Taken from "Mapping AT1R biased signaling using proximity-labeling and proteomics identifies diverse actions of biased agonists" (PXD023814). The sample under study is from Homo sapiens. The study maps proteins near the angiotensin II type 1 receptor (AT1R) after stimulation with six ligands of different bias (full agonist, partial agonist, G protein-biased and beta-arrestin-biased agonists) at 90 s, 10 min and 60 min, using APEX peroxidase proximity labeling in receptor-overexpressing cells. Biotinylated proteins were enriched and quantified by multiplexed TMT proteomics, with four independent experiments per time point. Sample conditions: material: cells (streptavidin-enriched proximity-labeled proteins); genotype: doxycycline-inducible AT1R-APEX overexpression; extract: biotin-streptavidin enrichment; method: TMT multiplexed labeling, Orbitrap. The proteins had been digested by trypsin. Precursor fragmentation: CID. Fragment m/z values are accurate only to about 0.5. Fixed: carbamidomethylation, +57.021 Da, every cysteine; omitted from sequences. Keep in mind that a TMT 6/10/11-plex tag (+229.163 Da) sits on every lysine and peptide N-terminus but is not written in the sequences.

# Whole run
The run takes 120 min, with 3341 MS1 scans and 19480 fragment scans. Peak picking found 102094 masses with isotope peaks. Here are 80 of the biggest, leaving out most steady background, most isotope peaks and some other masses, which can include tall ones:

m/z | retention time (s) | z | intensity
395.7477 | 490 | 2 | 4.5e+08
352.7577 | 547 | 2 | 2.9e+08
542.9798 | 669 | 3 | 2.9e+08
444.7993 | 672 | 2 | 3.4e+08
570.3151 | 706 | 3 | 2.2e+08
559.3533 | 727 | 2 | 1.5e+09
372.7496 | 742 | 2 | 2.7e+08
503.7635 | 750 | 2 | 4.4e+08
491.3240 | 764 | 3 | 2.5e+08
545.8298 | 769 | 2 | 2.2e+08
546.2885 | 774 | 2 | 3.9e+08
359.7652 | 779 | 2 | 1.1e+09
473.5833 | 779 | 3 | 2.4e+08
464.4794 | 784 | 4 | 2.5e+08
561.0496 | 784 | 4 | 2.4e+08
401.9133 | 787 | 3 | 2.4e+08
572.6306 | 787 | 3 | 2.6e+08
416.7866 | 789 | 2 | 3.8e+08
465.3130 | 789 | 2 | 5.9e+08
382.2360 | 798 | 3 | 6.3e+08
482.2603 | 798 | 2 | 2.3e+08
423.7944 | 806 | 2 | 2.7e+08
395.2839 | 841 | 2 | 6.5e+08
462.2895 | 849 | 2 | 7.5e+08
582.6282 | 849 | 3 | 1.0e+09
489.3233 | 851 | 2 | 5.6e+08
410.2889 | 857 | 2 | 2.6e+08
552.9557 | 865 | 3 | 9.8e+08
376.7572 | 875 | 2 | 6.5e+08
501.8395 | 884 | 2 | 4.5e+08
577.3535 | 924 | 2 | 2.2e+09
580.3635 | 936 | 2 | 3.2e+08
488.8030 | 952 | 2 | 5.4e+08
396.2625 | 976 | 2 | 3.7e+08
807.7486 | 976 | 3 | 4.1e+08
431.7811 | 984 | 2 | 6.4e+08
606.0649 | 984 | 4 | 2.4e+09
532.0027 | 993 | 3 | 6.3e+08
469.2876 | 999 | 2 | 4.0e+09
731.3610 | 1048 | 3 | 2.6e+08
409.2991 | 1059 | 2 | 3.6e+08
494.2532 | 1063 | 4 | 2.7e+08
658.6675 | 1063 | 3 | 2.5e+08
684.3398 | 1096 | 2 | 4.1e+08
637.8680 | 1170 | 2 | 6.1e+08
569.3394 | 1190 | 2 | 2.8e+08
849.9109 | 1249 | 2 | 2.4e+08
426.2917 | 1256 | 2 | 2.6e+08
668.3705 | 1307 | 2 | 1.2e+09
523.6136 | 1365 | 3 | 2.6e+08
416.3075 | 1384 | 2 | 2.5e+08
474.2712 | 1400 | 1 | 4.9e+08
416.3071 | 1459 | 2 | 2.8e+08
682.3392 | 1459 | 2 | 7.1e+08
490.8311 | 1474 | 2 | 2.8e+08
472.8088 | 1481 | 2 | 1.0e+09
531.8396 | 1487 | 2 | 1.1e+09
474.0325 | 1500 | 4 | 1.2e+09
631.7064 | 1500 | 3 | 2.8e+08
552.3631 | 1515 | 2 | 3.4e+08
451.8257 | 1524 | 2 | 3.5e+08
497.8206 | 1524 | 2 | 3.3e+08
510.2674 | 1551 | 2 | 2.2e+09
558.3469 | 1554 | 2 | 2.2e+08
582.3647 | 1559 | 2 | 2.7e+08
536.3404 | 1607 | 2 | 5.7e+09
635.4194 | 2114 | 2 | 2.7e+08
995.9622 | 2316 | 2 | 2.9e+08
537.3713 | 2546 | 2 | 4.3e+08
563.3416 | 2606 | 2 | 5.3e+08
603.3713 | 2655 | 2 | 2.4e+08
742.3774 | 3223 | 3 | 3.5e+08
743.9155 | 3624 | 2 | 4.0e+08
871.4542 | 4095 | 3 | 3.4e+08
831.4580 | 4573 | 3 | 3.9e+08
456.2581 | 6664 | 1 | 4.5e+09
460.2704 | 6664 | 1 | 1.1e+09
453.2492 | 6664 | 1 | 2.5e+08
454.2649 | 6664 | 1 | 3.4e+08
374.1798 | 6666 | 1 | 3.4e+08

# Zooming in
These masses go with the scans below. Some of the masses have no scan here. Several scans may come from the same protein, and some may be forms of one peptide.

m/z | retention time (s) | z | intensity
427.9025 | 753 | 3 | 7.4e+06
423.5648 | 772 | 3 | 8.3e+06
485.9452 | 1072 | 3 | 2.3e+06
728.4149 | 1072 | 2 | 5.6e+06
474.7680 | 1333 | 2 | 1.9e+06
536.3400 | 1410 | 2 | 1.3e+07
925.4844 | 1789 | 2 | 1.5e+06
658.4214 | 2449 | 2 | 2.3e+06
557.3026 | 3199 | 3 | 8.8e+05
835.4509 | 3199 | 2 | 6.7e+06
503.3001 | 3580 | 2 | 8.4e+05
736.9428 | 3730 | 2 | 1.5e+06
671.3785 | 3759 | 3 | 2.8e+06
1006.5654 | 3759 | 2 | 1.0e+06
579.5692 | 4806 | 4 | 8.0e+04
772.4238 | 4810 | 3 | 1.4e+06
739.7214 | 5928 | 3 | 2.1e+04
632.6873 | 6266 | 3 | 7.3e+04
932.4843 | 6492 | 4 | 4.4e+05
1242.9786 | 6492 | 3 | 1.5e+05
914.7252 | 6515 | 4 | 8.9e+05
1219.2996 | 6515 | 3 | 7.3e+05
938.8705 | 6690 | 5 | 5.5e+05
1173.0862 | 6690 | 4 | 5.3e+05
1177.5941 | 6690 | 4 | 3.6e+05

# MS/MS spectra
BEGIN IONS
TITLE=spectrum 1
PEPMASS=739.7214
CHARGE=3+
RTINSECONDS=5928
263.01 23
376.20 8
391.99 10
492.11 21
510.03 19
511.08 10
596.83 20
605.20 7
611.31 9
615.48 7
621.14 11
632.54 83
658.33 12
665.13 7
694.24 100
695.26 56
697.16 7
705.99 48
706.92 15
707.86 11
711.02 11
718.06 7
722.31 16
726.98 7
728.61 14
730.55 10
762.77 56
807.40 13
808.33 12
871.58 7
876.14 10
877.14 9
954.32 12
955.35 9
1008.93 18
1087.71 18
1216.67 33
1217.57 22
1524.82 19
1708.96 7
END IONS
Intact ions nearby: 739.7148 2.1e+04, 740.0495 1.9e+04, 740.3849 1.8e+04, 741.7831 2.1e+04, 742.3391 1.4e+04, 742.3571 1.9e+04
Labelled peaks: {"y5": 510.03, "y7 +PS": 694.24, "y8 +L": 807.40, "y9 +F": 954.32, "b3 +LWE": 658.33, "b5 +SM": 876.14, "b9(2+)": 632.54, "b10(2+) +F": 705.99, "b11(2+) +L": 762.77, "y5-H2O": 492.11, "b8(2+) or y6": 596.83, "y7 13C": 695.26, "y9 13C": 955.35}
Candidates, best first:
1. LWESMSTQAFLPSPPLPS - probable, 90%

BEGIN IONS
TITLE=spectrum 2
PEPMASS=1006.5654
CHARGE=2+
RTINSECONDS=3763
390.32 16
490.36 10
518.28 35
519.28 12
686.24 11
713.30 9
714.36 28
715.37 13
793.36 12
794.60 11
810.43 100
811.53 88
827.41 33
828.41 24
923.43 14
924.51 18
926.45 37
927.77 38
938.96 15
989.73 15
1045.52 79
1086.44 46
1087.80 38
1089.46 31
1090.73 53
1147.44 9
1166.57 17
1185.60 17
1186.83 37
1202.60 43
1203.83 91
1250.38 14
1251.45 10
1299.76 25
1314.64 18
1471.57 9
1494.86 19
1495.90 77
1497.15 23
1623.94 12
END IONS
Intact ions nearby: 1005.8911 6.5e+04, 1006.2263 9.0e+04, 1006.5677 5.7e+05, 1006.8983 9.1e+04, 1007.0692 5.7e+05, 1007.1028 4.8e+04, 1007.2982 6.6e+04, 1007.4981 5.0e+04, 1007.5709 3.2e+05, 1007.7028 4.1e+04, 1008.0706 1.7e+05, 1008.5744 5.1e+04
Labelled peaks: {"y6": 713.30, "y7 +P": 810.43, "y8 +I": 923.43, "y9 +Y": 1086.44, "y10 +V": 1185.60, "y13 +PVL": 1494.86, "b1 +C": 390.32, "b2 +Q": 518.28, "b4 +PV": 714.36, "b5 +L": 827.41, "b6 +V": 926.45, "b7 +Y": 1089.46, "b8 +I": 1202.60, "b9 +P": 1299.76, "y7-NH3": 793.36, "a2": 490.36, "b2 13C": 519.28, "b4 13C": 715.37}
Candidates, best first:
1. CQPVLVYIPPQAELR - secure, 99%

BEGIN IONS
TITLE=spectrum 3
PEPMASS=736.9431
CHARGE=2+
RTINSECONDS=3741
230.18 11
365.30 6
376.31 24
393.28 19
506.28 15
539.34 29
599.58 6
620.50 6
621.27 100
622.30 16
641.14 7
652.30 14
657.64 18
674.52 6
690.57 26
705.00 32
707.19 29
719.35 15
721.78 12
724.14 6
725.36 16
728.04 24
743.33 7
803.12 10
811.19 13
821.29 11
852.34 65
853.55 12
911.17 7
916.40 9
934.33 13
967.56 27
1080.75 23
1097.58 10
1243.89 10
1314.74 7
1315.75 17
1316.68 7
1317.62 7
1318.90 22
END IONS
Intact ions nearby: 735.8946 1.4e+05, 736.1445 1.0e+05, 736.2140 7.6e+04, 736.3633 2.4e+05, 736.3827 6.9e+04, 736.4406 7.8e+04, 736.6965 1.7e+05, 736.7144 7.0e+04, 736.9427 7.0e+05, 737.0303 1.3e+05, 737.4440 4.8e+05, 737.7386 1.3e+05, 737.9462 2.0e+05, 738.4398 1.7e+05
Labelled peaks: {"y1 +K": 376.31, "y2 +Y": 539.34, "y3 +L": 652.30, "y5 +IS": 852.34, "y6 +D": 967.56, "y7 +L": 1080.75, "b1 +Y": 393.28, "b2 +L": 506.28, "b3 +D": 621.27, "b5 +IS": 821.29, "b6 +L": 934.33, "b7 +Y": 1097.58, "b6-H2O": 916.40, "a1": 365.30, "parent-H2O(2+)": 728.04, "b3 13C": 622.30}
Candidates, best first:
1. YLDISLYK - secure, 99%

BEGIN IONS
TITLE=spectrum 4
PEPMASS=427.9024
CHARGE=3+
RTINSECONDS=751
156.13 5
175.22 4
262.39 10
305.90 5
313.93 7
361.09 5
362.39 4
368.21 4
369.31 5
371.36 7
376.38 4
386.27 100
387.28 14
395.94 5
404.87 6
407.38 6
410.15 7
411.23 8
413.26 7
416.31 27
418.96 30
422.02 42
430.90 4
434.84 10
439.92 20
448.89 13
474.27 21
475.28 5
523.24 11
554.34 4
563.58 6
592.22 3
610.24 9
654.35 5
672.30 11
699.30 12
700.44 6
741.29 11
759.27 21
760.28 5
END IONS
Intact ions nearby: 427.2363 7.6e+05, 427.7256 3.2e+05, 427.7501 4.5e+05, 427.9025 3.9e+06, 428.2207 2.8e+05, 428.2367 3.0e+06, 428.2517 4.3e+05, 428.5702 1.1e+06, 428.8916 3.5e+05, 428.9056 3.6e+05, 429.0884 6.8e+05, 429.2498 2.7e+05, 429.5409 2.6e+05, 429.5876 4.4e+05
Labelled peaks: {"y3 +PNR": 386.27, "y4 +H": 523.24, "y4(2+)": 262.39, "y5 +S": 610.24, "y7(2+) +PT": 404.87, "b1 +M": 361.09, "b2 +L": 474.27, "b4 +PT": 672.30, "b5 +S": 759.27, "b6(2+) +H": 448.89, "y3-H2O": 368.21, "y5-H2O": 592.22, "b4-H2O": 654.35, "b5-H2O": 741.29, "b6-H2O(2+)": 439.92, "parent-H2O(3+)": 422.02, "y3 13C": 387.28, "b2 13C": 475.28, "b5 13C": 760.28}
Candidates, best first:
1. MLPTSHPNR - secure, 99%

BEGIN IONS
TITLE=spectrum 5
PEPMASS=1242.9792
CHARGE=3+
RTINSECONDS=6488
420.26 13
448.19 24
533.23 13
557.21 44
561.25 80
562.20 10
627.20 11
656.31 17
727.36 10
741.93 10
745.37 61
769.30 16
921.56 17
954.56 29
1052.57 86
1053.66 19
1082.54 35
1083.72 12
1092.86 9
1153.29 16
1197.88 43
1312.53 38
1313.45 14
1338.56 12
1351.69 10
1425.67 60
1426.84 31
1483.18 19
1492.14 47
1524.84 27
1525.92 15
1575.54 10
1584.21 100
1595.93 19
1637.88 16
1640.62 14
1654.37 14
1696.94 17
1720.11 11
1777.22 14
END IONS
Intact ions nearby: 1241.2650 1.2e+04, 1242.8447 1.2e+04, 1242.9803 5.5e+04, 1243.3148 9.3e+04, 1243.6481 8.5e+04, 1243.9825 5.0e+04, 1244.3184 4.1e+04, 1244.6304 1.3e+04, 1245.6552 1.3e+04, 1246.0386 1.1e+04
Labelled peaks: {"y4": 557.21, "y5 +V": 656.31, "y6 +L": 769.30, "y8 +GQ": 954.56, "y9 +Q": 1082.54, "y10 +D": 1197.88, "y11 +D": 1312.53, "y12 +L": 1425.67, "y13 +V": 1524.84, "y14 +L": 1637.88, "y23(2+)": 1338.56, "y26(2+) +PPL": 1492.14, "y28(2+) +PS": 1584.21, "y29(2+) +L": 1640.62, "b2 +AF": 448.19, "b3 +L": 561.25, "b5 +PS": 745.37, "b8 +PPL": 1052.57, "b11 +PSD": 1351.69, "b12(2+) +M": 741.93, "b13 +L": 1595.93, "b14 +T": 1696.94, "b28(2+)": 1654.37, "b29(2+) +M": 1720.11, "b30(2+) +N": 1777.22, "b5-H2O": 727.36, "a3": 533.23, "y3 or a2": 420.26, "b7-H2O or b15-H2O(2+)": 921.56, "b3 13C": 562.20, "b8 13C": 1053.66, "y9 13C": 1083.72, "y11 13C": 1313.45, "y12 13C": 1426.84, "y13 13C": 1525.92}
Candidates, best first:
1. AFLPSPPLPSDMLTYTELVLDDQGQLVHMNR - secure, 99%

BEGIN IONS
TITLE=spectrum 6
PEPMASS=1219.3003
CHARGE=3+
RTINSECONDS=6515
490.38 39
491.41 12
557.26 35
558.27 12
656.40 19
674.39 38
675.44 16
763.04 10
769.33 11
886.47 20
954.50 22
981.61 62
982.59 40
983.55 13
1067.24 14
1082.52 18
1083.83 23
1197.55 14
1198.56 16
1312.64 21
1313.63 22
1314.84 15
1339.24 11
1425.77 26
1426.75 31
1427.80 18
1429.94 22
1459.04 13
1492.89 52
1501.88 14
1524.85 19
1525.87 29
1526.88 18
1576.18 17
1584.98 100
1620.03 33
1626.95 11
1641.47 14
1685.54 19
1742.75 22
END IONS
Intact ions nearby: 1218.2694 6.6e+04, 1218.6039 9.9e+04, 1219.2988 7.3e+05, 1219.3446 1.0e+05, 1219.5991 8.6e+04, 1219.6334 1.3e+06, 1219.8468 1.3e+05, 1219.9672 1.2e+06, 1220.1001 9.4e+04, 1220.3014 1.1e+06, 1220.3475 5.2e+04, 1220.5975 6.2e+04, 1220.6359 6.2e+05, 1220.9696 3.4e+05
Against scan 5, the neutral mass is about 71.04 Da lighter. Recurring here: that scan's y4, y6, y8, y9, y10, y11 and y12. Moved by the same mass: that scan's b3 to 490.38 (b2 here), b5 to 674.39 (b4 here), b8 to 981.61 (b7 here).
Labelled peaks: {"y4": 557.26, "y6 +LV": 769.33, "y8 +GQ": 954.50, "y9 +Q": 1082.52, "y10 +D": 1197.55, "y11 +D": 1312.64, "y12 +L": 1425.77, "b2 +FL": 490.38, "b4 +PS": 674.39, "b7 +PPL": 981.61, "y5 or b4-H2O": 656.40, "y13(2+) or b12(2+)": 763.04, "b12 or y13": 1524.85, "b2 13C": 491.41, "y4 13C": 558.27, "b4 13C": 675.44, "b7 13C": 982.59}
Candidates, best first:
1. FLPSPPLPSDMLTYTELVLDDQGQLVHMNR - probable, 90%

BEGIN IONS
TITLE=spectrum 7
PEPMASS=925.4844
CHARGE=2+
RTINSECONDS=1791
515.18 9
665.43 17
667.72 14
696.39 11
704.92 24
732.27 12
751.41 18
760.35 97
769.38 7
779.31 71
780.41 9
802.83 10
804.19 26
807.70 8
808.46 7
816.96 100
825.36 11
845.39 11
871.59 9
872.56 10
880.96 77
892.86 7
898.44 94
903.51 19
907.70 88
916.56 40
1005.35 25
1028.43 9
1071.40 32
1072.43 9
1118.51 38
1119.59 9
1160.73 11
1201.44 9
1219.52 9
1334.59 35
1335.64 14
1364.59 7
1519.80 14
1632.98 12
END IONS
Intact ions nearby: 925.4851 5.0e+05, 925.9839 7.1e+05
Labelled peaks: {"y7": 732.27, "y8 +L": 845.39, "y10 +PE": 1071.40, "b4": 665.43, "b5 +N": 779.31, "b7 +PE": 1005.35, "b8 +L": 1118.51, "b9 +T": 1219.52, "b10 +D": 1334.59, "b10(2+)": 667.72, "b11(2+) +G": 696.39, "b12 +Q": 1519.80, "b12(2+)": 760.35, "b13(2+) +I": 816.96, "b14(2+) +Q": 880.96, "b13-H2O(2+)": 807.70, "a5 or b12-H2O(2+)": 751.41, "parent-H2O(2+)": 916.56, "b5 13C": 780.41, "y10 13C": 1072.43, "b8 13C": 1119.59, "b10 13C": 1335.64}
Candidates, best first:
1. IHNANPELTDGQIQA - secure, 99%

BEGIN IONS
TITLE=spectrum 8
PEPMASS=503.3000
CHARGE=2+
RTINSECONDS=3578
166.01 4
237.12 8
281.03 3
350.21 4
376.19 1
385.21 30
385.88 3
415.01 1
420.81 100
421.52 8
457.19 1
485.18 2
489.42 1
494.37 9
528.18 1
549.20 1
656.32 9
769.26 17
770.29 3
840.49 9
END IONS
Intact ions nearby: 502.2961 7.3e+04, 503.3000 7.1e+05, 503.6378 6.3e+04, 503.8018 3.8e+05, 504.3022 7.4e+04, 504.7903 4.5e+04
Labelled peaks: {"y1 +F": 166.01, "y2 +A": 237.12, "y3 +L": 350.21, "y4 +A": 420.81, "b2 +NI": 457.19, "b3 +A": 528.18, "b5 +GA": 656.32, "b6 +L": 769.26, "b7 +A": 840.49, "parent-H2O(2+)": 494.37, "b6 13C": 770.29}
Candidates, best first:
1. NIAGALAF - secure, 99%

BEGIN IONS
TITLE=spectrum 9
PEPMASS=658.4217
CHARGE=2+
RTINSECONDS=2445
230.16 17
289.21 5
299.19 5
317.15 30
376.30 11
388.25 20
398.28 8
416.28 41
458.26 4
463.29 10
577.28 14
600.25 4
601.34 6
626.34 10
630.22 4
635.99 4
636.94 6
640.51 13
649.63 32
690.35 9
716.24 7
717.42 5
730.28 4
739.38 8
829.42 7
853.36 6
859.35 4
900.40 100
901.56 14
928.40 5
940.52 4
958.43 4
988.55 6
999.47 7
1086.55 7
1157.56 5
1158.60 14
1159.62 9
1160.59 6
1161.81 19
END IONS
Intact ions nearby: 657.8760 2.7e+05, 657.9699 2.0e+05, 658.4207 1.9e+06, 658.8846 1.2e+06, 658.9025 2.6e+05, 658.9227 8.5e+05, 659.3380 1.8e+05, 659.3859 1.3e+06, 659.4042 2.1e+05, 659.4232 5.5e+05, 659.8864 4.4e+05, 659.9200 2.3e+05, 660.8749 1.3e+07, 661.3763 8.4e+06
Labelled peaks: {"y1 +K": 376.30, "y2 +S": 463.29, "y3 +N": 577.28, "y4 +L": 690.35, "y6 +PL": 900.40, "y7 +V": 999.47, "b1 +S": 317.15, "b2 +V": 416.28, "b4 +PL": 626.34, "b5 +L": 739.38, "b6 +N": 853.36, "b7 +S": 940.52, "b2-H2O": 398.28, "a1": 289.21, "a2": 388.25, "parent-H2O(2+)": 649.63, "y6 13C": 901.56}
Candidates, best first:
1. SVPLLNSK - secure, 99%

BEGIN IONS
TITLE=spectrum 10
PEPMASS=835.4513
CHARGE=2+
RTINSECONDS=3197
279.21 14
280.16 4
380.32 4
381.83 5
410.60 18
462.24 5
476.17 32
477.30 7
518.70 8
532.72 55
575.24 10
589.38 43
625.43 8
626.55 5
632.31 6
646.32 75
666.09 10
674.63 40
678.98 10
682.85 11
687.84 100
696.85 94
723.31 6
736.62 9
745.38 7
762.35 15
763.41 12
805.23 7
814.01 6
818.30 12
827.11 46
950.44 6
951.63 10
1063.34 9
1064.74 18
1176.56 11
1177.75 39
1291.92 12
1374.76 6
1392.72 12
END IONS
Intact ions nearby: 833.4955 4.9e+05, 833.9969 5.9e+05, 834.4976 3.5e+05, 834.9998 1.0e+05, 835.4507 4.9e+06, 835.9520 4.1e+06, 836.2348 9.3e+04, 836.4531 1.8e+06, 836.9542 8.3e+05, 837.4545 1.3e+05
Labelled peaks: {"y2 +PY": 279.21, "y3 +T": 380.32, "b4": 625.43, "b5 +H": 762.35, "b7 +GM": 950.44, "b8 +L": 1063.34, "b8(2+)": 532.72, "b9 +I": 1176.56, "b10(2+) +N": 646.32, "b11(2+) +T": 696.85, "b5-NH3": 745.38, "b11-NH3": 1374.76, "y4-H2O or b7(2+)": 476.17}
Candidates, best first:
1. QGPLHGMLINTPY - secure, 99%

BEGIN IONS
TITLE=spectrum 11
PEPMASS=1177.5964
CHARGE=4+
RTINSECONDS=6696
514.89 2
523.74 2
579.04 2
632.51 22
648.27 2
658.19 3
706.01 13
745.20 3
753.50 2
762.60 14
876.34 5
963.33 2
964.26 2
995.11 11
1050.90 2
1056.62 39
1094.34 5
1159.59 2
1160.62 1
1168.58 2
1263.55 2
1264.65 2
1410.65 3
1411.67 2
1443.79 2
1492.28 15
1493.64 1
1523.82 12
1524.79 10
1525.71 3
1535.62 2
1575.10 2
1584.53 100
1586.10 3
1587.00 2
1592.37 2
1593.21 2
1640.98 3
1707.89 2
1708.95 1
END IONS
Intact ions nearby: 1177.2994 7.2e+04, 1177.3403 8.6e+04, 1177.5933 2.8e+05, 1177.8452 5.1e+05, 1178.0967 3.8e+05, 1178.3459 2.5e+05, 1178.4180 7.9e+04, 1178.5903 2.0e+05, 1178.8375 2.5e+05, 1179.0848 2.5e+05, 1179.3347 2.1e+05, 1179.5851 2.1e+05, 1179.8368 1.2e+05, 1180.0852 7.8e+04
Labelled peaks: {"b3 +LWE": 658.19, "b4 +S": 745.20, "b5 +M": 876.34, "b9": 1263.55, "b9(2+)": 632.51, "b10 +F": 1410.65, "b10(2+)": 706.01, "b11 +L": 1523.82, "b17(2+)": 1056.62, "b27(2+)": 1640.98, "b11(2+) or y13(2+)": 762.60, "b9 13C": 1264.65, "b10 13C": 1411.67}
Candidates, best first:
1. LWESMSTQAFLPSPPLPSDM(+15.99)LTYTELVLDDQGQLVHMNR selected as M+2 - outside chance, 30%
2. LWESMSTQAFLPSPPLPSDMLTYTELVLDDQGQLVHM(+15.99)NR selected as M+2 - outside chance, 15%
3. LWESMSTQAFLPSPPLPSDM(+15.99)LTYTELVLDDQGQLVHMN(+0.98)R selected as M+1 - outside chance, 10%
4. none of these - uncertain, 45%

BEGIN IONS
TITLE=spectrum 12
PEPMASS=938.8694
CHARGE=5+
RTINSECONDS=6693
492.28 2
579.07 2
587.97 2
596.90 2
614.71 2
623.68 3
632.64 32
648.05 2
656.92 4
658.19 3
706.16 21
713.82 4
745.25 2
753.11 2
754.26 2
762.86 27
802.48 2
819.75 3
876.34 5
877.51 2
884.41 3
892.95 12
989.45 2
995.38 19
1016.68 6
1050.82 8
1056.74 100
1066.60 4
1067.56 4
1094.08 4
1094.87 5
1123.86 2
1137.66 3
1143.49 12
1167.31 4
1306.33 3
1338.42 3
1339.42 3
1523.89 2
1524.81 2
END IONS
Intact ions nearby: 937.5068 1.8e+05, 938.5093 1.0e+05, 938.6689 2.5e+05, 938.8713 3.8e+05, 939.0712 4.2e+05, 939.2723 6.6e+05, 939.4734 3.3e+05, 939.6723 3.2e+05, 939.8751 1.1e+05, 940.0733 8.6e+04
Labelled peaks: {"y12(2+)": 713.82, "y14(2+) +LV": 819.75, "y15(2+) +E": 884.41, "y23(2+)": 1338.42, "y23(3+)": 892.95, "y26(3+) +PPL": 995.38, "y28(3+) +PS": 1056.74, "y30(3+) +FL": 1143.49, "b3 +LWE": 658.19, "b4 +S": 745.25, "b5 +M": 876.34, "b9(2+)": 632.64, "b10(2+) +F": 706.16, "b5 13C": 877.51}
Candidates, best first:
1. LWESMSTQAFLPSPPLPSDMLTYTELVLDDQGQLVHMN(+0.98)R - uncertain, 40%
2. LWESMSTQAFLPSPPLPSDMLTYTELVLDDQGQLVHMNR selected as M+1 - outside chance, 10%
3. LWESMSTQAFLPSPPLPSDMLTYTELVLDDQ(+0.98)GQLVHMNR - outside chance, 10%
4. LWESMSTQAFLPSPPLPSDMLTYTELVLDDQGQ(+0.98)LVHMNR - outside chance, 10%
5. none of these - outside chance, 30%

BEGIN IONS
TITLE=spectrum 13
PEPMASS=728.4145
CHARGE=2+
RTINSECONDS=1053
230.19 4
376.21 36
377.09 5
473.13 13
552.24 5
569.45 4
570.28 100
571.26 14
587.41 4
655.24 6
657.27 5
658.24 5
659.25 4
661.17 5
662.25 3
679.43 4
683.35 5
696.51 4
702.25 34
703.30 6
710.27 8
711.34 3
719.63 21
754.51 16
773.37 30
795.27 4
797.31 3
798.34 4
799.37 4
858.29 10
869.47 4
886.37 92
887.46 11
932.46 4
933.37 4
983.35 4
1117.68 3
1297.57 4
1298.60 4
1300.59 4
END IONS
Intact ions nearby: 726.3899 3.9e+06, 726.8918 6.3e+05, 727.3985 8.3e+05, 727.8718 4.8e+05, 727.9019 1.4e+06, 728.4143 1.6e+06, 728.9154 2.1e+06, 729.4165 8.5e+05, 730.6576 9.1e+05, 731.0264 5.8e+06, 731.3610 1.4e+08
Labelled peaks: {"y1 +K": 376.21, "y3 +PP": 570.28, "y4 +I": 683.35, "y5 +A": 754.51, "y6 +D": 869.47, "b3 +NEN": 587.41, "b4 +D": 702.25, "b5 +A": 773.37, "b6 +I": 886.37, "b7 +P": 983.35, "y3-H2O": 552.24, "a6": 858.29, "b2 or y2": 473.13, "parent-H2O(2+)": 719.63, "y1 13C": 377.09, "y3 13C": 571.26, "b4 13C": 703.30, "b6 13C": 887.46}
Candidates, best first:
1. NENDAIPPK - secure, 99%

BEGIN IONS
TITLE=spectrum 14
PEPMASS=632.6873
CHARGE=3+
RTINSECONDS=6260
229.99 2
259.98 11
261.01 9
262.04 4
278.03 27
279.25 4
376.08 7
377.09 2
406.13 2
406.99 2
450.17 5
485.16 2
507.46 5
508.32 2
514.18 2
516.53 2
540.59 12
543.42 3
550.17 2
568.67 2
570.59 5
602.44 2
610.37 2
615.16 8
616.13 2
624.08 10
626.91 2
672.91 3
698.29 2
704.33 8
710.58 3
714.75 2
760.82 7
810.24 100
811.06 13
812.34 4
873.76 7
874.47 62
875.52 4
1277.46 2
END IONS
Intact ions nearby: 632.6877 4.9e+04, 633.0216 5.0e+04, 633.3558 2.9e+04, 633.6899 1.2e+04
Labelled peaks: {"y2 +QM": 278.03, "y6": 698.29, "y7(2+) +L": 406.13, "b8(2+)": 543.42, "b11(2+) +LAH": 704.33, "b13(2+) +LV": 810.24, "b14(2+) +Q": 874.47, "y2-H2O": 259.98}
Candidates, best first:
1. ITLDAQDVLAHLVQM - secure, 99%

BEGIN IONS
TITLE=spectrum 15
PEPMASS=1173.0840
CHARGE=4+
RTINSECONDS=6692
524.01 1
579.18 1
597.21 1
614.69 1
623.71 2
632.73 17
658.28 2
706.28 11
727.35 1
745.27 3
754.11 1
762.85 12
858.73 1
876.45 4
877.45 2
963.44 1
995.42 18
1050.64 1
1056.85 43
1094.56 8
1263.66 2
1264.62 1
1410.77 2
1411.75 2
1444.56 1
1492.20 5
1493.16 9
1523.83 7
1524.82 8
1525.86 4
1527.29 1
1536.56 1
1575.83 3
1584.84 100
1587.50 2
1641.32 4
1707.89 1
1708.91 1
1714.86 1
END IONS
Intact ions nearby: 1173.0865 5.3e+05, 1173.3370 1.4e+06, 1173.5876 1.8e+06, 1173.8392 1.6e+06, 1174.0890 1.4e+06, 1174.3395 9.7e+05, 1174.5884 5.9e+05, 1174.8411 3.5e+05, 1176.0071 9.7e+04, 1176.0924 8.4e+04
Relative to scan 5, the neutral mass is about 962.39 Da heavier. Shared peaks include scan 5's y13 and y26(2+). Shifted by that mass: scan 5's b2 to 1410.77 (b10 here), b3 to 1523.83 (b11 here), b5 to 1707.89 (b13 here).
Labelled peaks: {"y13": 1524.82, "y26(2+)": 1492.20, "b4": 745.27, "b5 +M": 876.45, "b9": 1263.66, "b9(2+)": 632.73, "b10 +F": 1410.77, "b10(2+)": 706.28, "b11 +L": 1523.83, "b13 +PS": 1707.89, "y13(2+) or b11(2+)": 762.85, "b5 13C": 877.45, "b9 13C": 1264.62, "b10 13C": 1411.75, "y13 13C": 1525.86, "b13 13C": 1708.91}
Candidates, best first:
1. LWESMSTQAFLPSPPLPSDMLTYTELVLDDQGQLVHMNR - probable, 90%

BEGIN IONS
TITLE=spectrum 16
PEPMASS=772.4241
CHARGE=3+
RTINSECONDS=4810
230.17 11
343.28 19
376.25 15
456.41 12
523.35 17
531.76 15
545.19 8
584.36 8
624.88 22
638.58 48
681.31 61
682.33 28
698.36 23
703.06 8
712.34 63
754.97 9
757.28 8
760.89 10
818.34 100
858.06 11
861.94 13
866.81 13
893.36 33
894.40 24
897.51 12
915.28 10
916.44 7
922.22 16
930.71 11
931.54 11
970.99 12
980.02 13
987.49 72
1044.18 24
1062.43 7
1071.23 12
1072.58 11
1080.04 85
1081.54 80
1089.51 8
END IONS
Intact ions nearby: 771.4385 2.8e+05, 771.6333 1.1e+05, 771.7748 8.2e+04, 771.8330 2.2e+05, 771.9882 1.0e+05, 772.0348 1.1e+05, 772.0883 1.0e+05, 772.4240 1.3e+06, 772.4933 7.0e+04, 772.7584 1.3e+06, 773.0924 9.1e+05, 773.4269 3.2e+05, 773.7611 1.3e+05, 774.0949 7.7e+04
Labelled peaks: {"y1 +K": 376.25, "y2 +F": 523.35, "y4 +SA": 681.31, "y5 +D(+21.98)": 818.34, "y6 +P": 915.28, "y7 +F": 1062.43, "y7(2+)": 531.76, "y8(2+) +W": 624.88, "y13(2+)": 866.81, "y14(2+) +Q": 930.71, "y15(2+) +I": 987.49, "b1 +I": 343.28, "b2 +I": 456.41, "b3 +Q": 584.36, "b4 +Q": 712.34, "b13(2+)": 861.94, "b15(2+) +AF": 970.99, "y4 13C": 682.33, "y6 13C": 916.44}
Candidates, best first:
1. IIQQAGQVWFPDSAFK plus a sodium ion in place of a proton (+21.982 Da), site not determined - probable, 90%

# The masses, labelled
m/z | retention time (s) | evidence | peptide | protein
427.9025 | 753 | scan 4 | MLPTSHPNR | ACACA
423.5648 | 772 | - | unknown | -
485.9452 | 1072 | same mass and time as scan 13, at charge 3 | NENDAIPPK | AFDN
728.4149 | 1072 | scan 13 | NENDAIPPK | AFDN
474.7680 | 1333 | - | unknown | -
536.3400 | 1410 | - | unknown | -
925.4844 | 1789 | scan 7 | IHNANPELTDGQIQA | ACACA
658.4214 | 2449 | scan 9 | SVPLLNSK | ACACA
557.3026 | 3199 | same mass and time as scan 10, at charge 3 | QGPLHGMLINTPY | ACACA
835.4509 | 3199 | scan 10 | QGPLHGMLINTPY | ACACA
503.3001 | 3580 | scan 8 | NIAGALAF | AFDN
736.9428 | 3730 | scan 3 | YLDISLYK | ACACA (or a close relative)
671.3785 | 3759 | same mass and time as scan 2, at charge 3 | CQPVLVYIPPQAELR | ACACA
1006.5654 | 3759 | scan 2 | CQPVLVYIPPQAELR | ACACA
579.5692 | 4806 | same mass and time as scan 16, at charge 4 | IIQQAGQVWFPDSAFK + a sodium ion in place of a proton (+21.982 Da) (site open) | ACACA
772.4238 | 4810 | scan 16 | IIQQAGQVWFPDSAFK, carrying a sodium ion in place of a proton (+21.982 Da) at an undetermined site | ACACA
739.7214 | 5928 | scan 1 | LWESMSTQAFLPSPPLPS | ACACA
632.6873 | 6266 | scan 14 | ITLDAQDVLAHLVQM | AFDN
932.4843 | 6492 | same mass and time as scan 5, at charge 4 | AFLPSPPLPSDMLTYTELVLDDQGQLVHMNR | ACACA
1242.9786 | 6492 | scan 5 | AFLPSPPLPSDMLTYTELVLDDQGQLVHMNR | ACACA
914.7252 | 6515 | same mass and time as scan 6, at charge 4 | FLPSPPLPSDMLTYTELVLDDQGQLVHMNR | ACACA
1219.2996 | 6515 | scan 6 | FLPSPPLPSDMLTYTELVLDDQGQLVHMNR | ACACA
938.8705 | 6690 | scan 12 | LWESMSTQAFLPSPPLPSDMLTYTELVLDDQGQLVHMN(+0.98)R (only a guess) | ACACA, if the peptide is right
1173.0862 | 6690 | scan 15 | LWESMSTQAFLPSPPLPSDMLTYTELVLDDQGQLVHMNR | ACACA
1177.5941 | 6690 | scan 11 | LWESMSTQAFLPSPPLPSDM(+15.99)LTYTELVLDDQGQLVHMNR selected as M+2 (only a guess) | ACACA, if the peptide is right

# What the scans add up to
- Scans 1, 2, 3, 4, 5, 6, 7, 9, 10, 15 and 16: 11 peptides of Acetyl-CoA carboxylase 1 (ACACA, Q13085). These scans cover residues 1183-1191, 1539-1546, 1565-1577, 1612-1650, 1909-1916, 2010-2025, 2075-2089 and 2232-2246 of its 2346 residues. 1 of the peptides could also come from a close relative. Scans 11 and 12 may belong here too.
- Scans 8, 13 and 14: 3 peptides of Afadin (AFDN, P55196). These scans cover residues 130-138, 683-690 and 711-725 of its 1824 residues.